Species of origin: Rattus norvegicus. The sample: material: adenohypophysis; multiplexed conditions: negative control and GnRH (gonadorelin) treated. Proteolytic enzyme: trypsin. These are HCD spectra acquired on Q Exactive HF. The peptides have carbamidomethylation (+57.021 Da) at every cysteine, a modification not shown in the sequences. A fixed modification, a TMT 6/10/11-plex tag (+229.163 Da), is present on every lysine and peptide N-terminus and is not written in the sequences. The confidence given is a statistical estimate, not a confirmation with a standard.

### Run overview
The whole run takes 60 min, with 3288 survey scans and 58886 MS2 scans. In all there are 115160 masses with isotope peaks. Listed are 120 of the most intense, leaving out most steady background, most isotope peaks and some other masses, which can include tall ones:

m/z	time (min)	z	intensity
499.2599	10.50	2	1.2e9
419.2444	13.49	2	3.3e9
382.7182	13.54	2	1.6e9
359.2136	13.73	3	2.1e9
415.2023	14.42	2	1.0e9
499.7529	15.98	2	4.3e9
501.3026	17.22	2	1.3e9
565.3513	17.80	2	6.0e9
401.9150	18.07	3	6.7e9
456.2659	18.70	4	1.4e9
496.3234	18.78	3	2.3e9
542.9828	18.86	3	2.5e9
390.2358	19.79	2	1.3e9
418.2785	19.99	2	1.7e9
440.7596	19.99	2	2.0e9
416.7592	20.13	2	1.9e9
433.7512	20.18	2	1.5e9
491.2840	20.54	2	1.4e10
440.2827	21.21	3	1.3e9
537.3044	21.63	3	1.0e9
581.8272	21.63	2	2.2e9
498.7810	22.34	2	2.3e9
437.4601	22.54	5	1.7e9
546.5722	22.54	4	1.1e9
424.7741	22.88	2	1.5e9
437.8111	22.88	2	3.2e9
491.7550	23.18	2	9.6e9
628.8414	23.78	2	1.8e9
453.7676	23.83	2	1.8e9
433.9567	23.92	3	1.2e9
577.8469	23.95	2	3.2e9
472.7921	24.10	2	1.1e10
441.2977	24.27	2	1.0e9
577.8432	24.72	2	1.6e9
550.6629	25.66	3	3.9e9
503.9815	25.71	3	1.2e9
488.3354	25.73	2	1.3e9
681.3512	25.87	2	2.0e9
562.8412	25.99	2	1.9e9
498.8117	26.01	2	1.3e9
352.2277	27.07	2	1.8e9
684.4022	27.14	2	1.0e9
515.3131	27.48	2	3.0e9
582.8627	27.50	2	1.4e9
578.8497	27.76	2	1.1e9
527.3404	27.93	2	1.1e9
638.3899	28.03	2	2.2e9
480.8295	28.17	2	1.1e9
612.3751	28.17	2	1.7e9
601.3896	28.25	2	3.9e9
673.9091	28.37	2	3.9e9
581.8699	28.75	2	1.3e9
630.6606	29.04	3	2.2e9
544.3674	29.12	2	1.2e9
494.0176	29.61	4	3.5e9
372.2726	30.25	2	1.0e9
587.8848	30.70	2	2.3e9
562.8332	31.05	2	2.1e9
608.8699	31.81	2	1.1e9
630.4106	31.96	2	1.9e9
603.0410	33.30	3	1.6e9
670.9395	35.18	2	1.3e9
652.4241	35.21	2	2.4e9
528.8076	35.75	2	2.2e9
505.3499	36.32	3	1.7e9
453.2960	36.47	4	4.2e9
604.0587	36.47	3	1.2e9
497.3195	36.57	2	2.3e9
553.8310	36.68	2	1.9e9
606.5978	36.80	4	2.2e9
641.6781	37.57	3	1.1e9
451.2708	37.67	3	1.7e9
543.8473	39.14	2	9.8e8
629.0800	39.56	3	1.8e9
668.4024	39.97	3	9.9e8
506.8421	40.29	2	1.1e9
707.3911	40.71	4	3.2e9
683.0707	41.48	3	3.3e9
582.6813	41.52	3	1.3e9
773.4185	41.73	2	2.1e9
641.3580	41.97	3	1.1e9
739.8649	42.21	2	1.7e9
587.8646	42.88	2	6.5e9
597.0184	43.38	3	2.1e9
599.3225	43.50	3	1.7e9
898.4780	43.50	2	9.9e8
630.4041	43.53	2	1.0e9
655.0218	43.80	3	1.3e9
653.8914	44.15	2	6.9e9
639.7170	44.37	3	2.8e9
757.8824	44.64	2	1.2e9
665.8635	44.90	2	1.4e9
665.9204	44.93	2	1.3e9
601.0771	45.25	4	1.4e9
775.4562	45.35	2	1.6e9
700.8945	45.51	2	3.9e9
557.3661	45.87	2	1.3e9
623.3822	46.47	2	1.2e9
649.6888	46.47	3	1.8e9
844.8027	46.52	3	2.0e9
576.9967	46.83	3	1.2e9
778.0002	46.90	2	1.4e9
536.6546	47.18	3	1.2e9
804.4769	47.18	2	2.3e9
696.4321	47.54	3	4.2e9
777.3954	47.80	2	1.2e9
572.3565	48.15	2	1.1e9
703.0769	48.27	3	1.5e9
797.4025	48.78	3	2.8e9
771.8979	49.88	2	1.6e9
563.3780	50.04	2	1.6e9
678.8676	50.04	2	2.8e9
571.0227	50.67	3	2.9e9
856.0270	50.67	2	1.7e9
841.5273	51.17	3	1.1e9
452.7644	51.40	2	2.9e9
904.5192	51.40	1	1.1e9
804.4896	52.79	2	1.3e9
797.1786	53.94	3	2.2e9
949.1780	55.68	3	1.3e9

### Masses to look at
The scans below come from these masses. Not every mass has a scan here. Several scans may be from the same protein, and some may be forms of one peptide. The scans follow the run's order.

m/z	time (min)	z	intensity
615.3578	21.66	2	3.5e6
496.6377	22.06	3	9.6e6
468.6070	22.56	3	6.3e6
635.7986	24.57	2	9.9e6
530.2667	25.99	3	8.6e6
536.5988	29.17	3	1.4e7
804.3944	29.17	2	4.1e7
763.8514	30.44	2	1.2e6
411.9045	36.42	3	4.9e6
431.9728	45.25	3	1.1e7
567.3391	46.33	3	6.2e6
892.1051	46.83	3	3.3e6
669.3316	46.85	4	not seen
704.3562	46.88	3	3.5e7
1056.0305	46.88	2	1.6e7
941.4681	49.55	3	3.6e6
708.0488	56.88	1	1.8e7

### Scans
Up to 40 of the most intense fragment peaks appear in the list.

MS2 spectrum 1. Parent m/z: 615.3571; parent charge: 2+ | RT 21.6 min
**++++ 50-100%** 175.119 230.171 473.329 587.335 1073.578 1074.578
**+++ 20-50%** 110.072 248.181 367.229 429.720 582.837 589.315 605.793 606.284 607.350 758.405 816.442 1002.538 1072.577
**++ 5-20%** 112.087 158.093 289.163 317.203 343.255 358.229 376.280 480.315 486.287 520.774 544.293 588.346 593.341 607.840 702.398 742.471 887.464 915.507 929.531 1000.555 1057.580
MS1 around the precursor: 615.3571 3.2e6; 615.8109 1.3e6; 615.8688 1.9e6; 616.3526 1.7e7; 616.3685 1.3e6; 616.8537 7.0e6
Assignment: LVQATPSER (confidence 75%) / LINELNER (confidence 15%)
Protein: Zinc finger protein 446 (Zfp446, A0A8I6G8G3), if the peptide is right
Annotated peaks, taking the likeliest candidate:
* 112.09 = imm(R-NH3)
* 158.09 = y1-NH3+
* 175.12 = y1+
* 230.17 = tag ion
* 343.26 = b1+
* 742.47 = b5+
* 887.46 = y8+
Looks chimeric with: SSGQLNLAGR (2+), giving b4+ 589.32, b5+ 702.40, b6+ 816.44, y9+ 915.51, b7+ 929.53, b9+ 1057.58

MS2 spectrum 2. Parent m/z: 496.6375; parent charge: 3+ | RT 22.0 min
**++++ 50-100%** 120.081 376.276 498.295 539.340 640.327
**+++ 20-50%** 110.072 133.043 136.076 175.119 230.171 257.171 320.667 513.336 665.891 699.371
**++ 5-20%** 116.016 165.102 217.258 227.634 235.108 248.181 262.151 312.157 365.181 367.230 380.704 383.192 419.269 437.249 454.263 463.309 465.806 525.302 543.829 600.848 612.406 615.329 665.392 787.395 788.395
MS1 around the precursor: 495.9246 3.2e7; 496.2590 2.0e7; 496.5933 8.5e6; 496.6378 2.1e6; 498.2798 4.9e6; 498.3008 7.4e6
Assignment: LKEGAENLR (confidence 70%) / IKEGAENLR (confidence 15%)
Protein: Serine/threonine-protein kinase N1 (Pkn1, Q63433) (or a close relative)
Annotated peaks, taking the likeliest candidate:
* 175.12 = y1+
* 230.17 = tag ion
* 543.83 = b6++
* 600.85 = b7++
* 788.40 = y7+
Looks chimeric with: HSADFCYK (3+), giving y1+ 376.28, b2+ 454.26, b3+ 525.30, y2+ 539.34, b4+ 640.33, y3+ 699.37, b5+ 787.40

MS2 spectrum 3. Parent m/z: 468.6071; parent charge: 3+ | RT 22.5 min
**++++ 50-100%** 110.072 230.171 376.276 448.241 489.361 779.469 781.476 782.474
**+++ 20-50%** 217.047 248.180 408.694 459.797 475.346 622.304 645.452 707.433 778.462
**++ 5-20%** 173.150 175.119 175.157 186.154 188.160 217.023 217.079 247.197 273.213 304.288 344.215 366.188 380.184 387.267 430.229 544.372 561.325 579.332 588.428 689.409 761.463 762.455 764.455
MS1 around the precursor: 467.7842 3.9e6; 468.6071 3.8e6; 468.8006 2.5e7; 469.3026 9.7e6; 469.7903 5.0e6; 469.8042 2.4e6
Assignment: NYDHGLVK (confidence 95%)
Protein: Ribonuclease L (2',5'-oligoisoadenylate synthetase-dependent) (Rnasel, A6ICV9)
Annotated peaks:
* 110.07 = imm(H)
* 230.17 = tag ion
* 344.22 = b1+
* 376.28 = y1+
* 380.18 = b4++
* 408.69 = b5++
* 475.35 = y2+
* 588.43 = y3+
* 622.30 = b3+
* 645.45 = y4+

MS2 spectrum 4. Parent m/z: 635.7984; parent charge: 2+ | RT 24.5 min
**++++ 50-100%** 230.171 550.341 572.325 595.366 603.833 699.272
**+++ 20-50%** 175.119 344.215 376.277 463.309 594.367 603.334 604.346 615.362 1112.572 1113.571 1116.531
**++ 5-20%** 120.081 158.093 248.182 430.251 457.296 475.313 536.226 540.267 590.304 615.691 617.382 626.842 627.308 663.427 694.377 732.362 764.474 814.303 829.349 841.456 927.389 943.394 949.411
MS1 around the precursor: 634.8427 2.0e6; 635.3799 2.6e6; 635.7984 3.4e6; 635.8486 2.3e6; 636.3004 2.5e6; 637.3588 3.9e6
Assignment: NLN[Deamidated]CCGFR (confidence 99%)
Protein: Tetraspanin-13 (Tspan13, Q5FVL6)
Annotated peaks:
* 120.08 = imm(F)
* 158.09 = y1-NH3+
* 175.12 = y1+
* 230.17 = tag ion
* 344.22 = b1+
* 457.30 = b2+
* 572.33 = b3+
* 699.27 = y5+
* 732.36 = b4+
* 814.30 = y6+
* 927.39 = y7+
* 949.41 = b6+

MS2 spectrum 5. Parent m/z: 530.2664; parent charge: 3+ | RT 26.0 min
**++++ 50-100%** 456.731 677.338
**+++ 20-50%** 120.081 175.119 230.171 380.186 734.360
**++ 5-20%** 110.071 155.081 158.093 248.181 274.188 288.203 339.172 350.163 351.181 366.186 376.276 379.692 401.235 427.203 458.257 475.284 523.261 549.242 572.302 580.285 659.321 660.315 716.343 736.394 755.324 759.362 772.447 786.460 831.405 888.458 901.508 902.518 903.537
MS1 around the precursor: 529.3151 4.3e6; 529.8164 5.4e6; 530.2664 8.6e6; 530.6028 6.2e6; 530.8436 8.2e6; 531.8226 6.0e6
Assignment: unknown

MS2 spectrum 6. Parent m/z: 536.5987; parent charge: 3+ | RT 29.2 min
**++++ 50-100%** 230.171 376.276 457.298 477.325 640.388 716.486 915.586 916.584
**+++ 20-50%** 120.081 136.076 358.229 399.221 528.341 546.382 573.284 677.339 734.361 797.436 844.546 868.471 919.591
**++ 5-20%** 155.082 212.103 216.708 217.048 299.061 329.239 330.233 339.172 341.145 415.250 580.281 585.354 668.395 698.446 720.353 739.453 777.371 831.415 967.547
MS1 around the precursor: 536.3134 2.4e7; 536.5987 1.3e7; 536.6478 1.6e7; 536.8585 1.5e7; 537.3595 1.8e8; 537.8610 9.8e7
Assignment: GGGGN[Deamidated]FGPGPGSNFR (confidence 85%)
Protein: Heterogeneous nuclear ribonucleoproteins A2/B1 (Hnrnpa2b1, A7VJC2)
Annotated peaks:
* 120.08 = imm(F)
* 230.17 = tag ion
* 339.17 = y6++
* 573.28 = b5+
* 580.28 = y5+
* 677.34 = y6+
* 720.35 = b6+
* 734.36 = y7+
* 777.37 = b7+
* 831.42 = y8+

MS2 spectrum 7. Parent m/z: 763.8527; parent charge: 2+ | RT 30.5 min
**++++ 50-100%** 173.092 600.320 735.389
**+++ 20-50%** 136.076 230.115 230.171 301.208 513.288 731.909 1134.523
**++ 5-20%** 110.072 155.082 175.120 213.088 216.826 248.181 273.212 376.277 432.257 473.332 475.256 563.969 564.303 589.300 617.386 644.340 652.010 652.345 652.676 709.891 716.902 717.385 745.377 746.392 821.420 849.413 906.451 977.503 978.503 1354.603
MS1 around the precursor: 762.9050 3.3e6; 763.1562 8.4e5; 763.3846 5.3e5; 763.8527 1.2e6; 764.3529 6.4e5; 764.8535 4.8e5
Assignment: NMGGPYGGGNYGPG (confidence 99%)
Protein: Heterogeneous nuclear ribonucleoproteins A2/B1 (Hnrnpa2b1, A7VJC2)
Annotated peaks:
* 136.08 = imm(Y)
* 155.08 = y2-H2O+
* 173.09 = y2+
* 230.12 = y3+
* 230.17 = tag ion
* 475.26 = b2+
* 589.30 = b4+
* 821.42 = a6+
* 849.41 = b6+
* 1134.52 = b10+
* 1354.60 = b12+

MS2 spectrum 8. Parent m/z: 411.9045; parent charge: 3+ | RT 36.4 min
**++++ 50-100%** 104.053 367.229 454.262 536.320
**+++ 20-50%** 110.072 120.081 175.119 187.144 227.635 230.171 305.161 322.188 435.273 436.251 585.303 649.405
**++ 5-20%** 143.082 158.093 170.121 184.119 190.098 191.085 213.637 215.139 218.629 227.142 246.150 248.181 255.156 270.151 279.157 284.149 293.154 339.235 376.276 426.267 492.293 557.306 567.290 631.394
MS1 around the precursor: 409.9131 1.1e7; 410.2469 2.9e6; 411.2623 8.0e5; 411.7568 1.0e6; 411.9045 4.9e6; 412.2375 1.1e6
Assignment: HSMLTIFR (confidence 99%)
Protein: 1-acyl-sn-glycerol-3-phosphate acyltransferase (Agpat1, F7EQT9)
Annotated peaks:
* 104.05 = imm(M)
* 110.07 = imm(H)
* 120.08 = imm(F)
* 158.09 = y1-NH3+
* 175.12 = y1+
* 184.12 = b1++
* 187.14 = int(LT-CO)
* 215.14 = int(LT)
* 218.63 = b2-H2O++
* 227.64 = b2++
* 230.17 = tag ion
* 284.15 = b3-H2O++
* 293.15 = b3++
* 305.16 = y2-NH3+
* 322.19 = y2+
* 339.24 = a1+
* 367.23 = b1+
* 426.27 = a2+
* 435.27 = y3+
* 436.25 = b2-H2O+
* 454.26 = b2+
* 536.32 = y4+
* 557.31 = a3+
* 567.29 = b3-H2O+
* 585.30 = b3+
* 631.39 = y5-H2O+
* 649.41 = y5+

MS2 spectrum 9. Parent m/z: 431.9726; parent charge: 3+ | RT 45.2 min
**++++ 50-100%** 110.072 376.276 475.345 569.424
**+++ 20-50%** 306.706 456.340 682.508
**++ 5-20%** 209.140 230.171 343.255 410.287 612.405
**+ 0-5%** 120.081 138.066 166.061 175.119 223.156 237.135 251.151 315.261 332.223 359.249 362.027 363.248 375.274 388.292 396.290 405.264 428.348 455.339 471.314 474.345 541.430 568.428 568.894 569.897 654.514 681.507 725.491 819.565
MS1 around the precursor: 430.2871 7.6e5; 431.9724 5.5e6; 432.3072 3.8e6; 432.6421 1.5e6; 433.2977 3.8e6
Assignment: LLLLHVK (confidence 65%) / ILLLHVK (confidence 35%)
Protein: 1-acyl-sn-glycerol-3-phosphate acyltransferase (Agpat1, F7EQT9)
Annotated peaks, taking the likeliest candidate:
* 110.07 = imm(H)
* 209.14 = int(HV-CO)
* 223.16 = int(LH-CO)
* 230.17 = tag ion
* 237.14 = int(HV)
* 251.15 = int(LH)
* 306.71 = y3++
* 315.26 = a1+
* 343.26 = b1+
* 359.25 = y1-NH3+
* 363.25 = y4++
* 376.28 = y1+
* 410.29 = b5++
* 428.35 = a2+
* 456.34 = b2+
* 475.35 = y2+
* 541.43 = a3+
* 569.42 = b3+
* 612.41 = y3+
* 654.51 = a4+
* 682.51 = b4+
* 725.49 = y4+
* 819.57 = b5+

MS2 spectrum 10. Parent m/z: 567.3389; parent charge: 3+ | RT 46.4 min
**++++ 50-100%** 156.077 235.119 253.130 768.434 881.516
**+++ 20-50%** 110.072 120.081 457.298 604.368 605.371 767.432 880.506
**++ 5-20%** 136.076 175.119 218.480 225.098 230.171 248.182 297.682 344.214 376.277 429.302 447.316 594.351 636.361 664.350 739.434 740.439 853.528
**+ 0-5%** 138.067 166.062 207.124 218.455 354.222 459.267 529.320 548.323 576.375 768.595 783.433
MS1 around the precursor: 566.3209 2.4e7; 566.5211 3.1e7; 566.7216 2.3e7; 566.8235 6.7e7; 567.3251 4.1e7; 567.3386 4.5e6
Assignment: AVGHLIPFMEK (confidence 98%)
Protein: Methionine synthase (Mtr, Q9Z2Q4)
Annotated peaks:
* 110.07 = imm(H)
* 120.08 = imm(F)
* 230.17 = tag ion
* 297.68 = b4++
* 354.22 = b5++
* 376.28 = y1+
* 429.30 = a3+
* 457.30 = b3+
* 594.35 = b4+
* 636.36 = y3+
* 783.43 = y4+

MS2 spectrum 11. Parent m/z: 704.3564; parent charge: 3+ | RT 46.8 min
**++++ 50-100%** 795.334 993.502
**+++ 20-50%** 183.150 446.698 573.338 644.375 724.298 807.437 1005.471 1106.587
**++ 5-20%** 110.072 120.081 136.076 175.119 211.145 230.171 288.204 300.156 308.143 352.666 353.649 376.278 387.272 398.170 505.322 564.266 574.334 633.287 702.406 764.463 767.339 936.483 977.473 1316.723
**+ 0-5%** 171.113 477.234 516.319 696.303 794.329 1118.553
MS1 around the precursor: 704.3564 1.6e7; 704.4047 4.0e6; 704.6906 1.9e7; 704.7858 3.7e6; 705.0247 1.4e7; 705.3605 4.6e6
Assignment: CSSCAPIIGEYAGEVLR (confidence 99%)
Protein: Tetraspanin-13 (Tspan13, Q5FVL6)
Annotated peaks:
* 136.08 = imm(Y)
* 171.11 = int(IG)
* 175.12 = y1+
* 183.15 = int(PI-CO)
* 211.15 = int(PI)
* 230.17 = tag ion
* 288.20 = y2+
* 300.16 = int(IGE)
* 387.27 = y3+
* 477.23 = b2+
* 516.32 = y4+
* 564.27 = b3+
* 573.34 = y5+
* 644.38 = y6+
* 696.30 = a4+
* 724.30 = b4+
* 767.34 = a5+
* 795.33 = b5+
* 807.44 = y7+
* 936.48 = y8+
* 977.47 = a7+
* 993.50 = y9+
* 1005.47 = b7+
* 1106.59 = y10+
* 1118.55 = b8+
* 1316.72 = y12+

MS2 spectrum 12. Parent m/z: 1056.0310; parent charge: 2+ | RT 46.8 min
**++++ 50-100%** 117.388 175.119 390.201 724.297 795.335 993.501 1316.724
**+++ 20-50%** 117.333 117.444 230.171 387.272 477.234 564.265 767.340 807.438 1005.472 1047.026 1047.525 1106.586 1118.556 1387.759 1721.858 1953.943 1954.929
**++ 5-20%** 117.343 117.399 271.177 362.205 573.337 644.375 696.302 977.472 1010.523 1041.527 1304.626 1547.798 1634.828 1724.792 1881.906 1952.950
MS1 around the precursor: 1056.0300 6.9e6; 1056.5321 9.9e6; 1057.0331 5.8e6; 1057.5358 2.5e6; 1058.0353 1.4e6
The same neutral mass as scan 11, in a different charge state and at about the same time. Recurring here: that scan's y1+, y3+, y5+, y6+, y7+, y9+, y10+ and y12+.
Assignment: CSSCAPIIGEYAGEVLR (confidence 99%)
Protein: Tetraspanin-13 (Tspan13, Q5FVL6)
Annotated peaks:
* 175.12 = y1+
* 230.17 = tag ion
* 271.18 = y2-NH3+
* 362.21 = a1+
* 387.27 = y3+
* 390.20 = b1+
* 477.23 = b2+
* 564.27 = b3+
* 573.34 = y5+
* 644.38 = y6+
* 696.30 = a4+
* 724.30 = b4+
* 767.34 = a5+
* 795.34 = b5+
* 807.44 = y7+
* 977.47 = a7+
* 993.50 = y9+
* 1005.47 = b7+
* 1047.03 = precursor-H2O++
* 1047.53 = precursor-NH3++
* 1106.59 = y10+
* 1118.56 = b8+
* 1304.63 = b10+
* 1316.72 = y12+
* 1387.76 = y13+
* 1547.80 = y14+
* 1634.83 = y15+
* 1721.86 = y16+
* 1724.79 = b14+

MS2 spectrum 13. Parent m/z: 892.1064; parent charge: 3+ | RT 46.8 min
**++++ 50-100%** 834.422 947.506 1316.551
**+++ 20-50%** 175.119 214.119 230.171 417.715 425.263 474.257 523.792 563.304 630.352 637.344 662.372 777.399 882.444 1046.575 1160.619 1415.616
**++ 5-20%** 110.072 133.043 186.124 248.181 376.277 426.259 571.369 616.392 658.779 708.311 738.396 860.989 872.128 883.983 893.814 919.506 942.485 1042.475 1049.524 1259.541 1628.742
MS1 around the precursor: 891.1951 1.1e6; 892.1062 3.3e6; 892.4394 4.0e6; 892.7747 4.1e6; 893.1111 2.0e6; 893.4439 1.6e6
Assignment: DFAVDGLVNVVGGCCGSTPDHIR (confidence 99%)
Protein: Methionine synthase (Mtr, Q9Z2Q4)
Annotated peaks:
* 110.07 = imm(H)
* 133.04 = imm(C(cam))
* 175.12 = y1+
* 186.12 = int(VN-CO)
* 214.12 = int(VN)
* 230.17 = tag ion
* 425.26 = y3+
* 474.26 = b2-H2O+
* 563.30 = b3+
* 637.34 = y5+
* 658.78 = y12++
* 662.37 = b4+
* 708.31 = y13++
* 738.40 = y6+
* 777.40 = b5+
* 834.42 = b6+
* 882.44 = y8+
* 919.51 = a7+
* 947.51 = b7+
* 1042.48 = y9+
* 1046.58 = b8+
* 1160.62 = b9+
* 1316.55 = y12+
* 1415.62 = y13+
* 1628.74 = y15+

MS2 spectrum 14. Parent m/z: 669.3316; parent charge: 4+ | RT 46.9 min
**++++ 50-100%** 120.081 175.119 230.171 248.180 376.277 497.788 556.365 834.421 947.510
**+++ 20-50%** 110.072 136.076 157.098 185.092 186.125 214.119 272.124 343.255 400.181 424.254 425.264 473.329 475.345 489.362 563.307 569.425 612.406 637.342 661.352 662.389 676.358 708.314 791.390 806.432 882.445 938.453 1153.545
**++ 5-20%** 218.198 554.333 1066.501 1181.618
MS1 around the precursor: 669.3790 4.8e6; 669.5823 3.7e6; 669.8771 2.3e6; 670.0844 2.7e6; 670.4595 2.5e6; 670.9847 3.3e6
Same neutral mass as scan 13, in a different charge state and at about the same time. The peaks in common include scan 13's b3+, b6+, b7+, y1+, y3+, y5+, y8+ and y13++.
Assignment: DFAVDGLVNVVGGCCGSTPDHIR (confidence 90%)
Protein: Methionine synthase (Mtr, Q9Z2Q4)
Annotated peaks:
* 110.07 = imm(H)
* 120.08 = imm(F)
* 175.12 = y1+
* 214.12 = int(VGG)
* 230.17 = tag ion
* 272.12 = int(VDG)
* 425.26 = y3+
* 563.31 = b3+
* 637.34 = y5+
* 708.31 = y13++
* 806.43 = a6+
* 834.42 = b6+
* 882.45 = y8+
* 947.51 = b7+

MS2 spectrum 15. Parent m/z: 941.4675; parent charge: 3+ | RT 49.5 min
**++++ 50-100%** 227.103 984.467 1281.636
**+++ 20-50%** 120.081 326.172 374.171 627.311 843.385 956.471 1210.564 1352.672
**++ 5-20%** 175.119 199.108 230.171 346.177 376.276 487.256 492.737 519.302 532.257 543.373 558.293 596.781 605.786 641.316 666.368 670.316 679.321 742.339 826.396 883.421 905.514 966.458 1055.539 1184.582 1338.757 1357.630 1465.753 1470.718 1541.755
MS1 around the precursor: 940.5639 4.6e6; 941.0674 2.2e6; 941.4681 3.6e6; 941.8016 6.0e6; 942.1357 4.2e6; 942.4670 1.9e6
Assignment: TSTFCGTPEFLAPEVLTDTSYTR (confidence 99%)
Protein: Serine/threonine-protein kinase N1 (Pkn1, Q63433)
Annotated peaks:
* 120.08 = imm(F)
* 175.12 = y1+
* 199.11 = int(TP)
* 227.10 = int(PE)
* 230.17 = tag ion
* 326.17 = int(PEV)
* 374.17 = int(PEF)
* 487.26 = int(PEFL)
* 519.30 = b3+
* 558.29 = int(PEFLA)
* 627.31 = y5+
* 641.32 = y11++
* 666.37 = b4+
* 742.34 = y6+
* 826.40 = b5+
* 843.39 = y7+
* 883.42 = b6+
* 956.47 = y8+
* 966.46 = b7-H2O+
* 984.47 = b7+
* 1055.54 = y9+
* 1184.58 = y10+
* 1210.56 = b9+
* 1281.64 = y11+
* 1352.67 = y12+
* 1357.63 = b10+
* 1465.75 = y13+
* 1470.72 = b11+
* 1541.76 = b12+

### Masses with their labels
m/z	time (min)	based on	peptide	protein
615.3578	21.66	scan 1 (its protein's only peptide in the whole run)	LVQATPSER (uncertain)	Zfp446, if the peptide is right (rests on one peptide)
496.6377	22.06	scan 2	LKEGAENLR (I or L uncertain)	Pkn1 (or a close relative)
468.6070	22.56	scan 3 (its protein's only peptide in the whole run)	NYDHGLVK	Rnasel (rests on one peptide)
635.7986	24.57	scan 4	NLN[Deamidated]CCGFR	Tspan13
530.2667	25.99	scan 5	unassigned	-
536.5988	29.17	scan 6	GGGGN[Deamidated]FGPGPGSNFR	Hnrnpa2b1
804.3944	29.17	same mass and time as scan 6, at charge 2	GGGGN[Deamidated]FGPGPGSNFR	Hnrnpa2b1
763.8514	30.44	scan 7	NMGGPYGGGNYGPG	Hnrnpa2b1
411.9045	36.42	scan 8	HSMLTIFR	Agpat1
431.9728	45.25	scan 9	LLLLHVK (I or L uncertain)	Agpat1
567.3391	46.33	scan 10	AVGHLIPFMEK	Mtr
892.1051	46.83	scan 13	DFAVDGLVNVVGGCCGSTPDHIR	Mtr
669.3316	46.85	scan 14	DFAVDGLVNVVGGCCGSTPDHIR	Mtr
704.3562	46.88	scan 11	CSSCAPIIGEYAGEVLR	Tspan13
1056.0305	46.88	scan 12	CSSCAPIIGEYAGEVLR	Tspan13
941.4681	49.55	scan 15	TSTFCGTPEFLAPEVLTDTSYTR	Pkn1
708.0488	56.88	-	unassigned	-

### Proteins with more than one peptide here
- Scans 2 and 15: 2 peptides of Serine/threonine-protein kinase N1 (Pkn1, Q63433). These scans cover residues 52-60 and 776-798 of its 946 residues. 1 of the peptides could also come from a close relative.
- Scans 4, 11 and 12: 2 peptides of Tetraspanin-13 (Tspan13, Q5FVL6). These scans cover residues 125-132 and 151-167 of its 204 residues.
- Scans 6 and 7: 2 peptides of Heterogeneous nuclear ribonucleoproteins A2/B1 (Hnrnpa2b1, A7VJC2). These scans cover residues 214-228 and 326-339 of its 353 residues.
- Scans 8 and 9: 2 peptides of 1-acyl-sn-glycerol-3-phosphate acyltransferase (Agpat1, F7EQT9). These scans cover residues 152-158 and 337-344 of its 368 residues.
- Scans 10, 13 and 14: 2 peptides of Methionine synthase (Mtr, Q9Z2Q4). These scans cover residues 298-320 and 731-741 of its 1253 residues.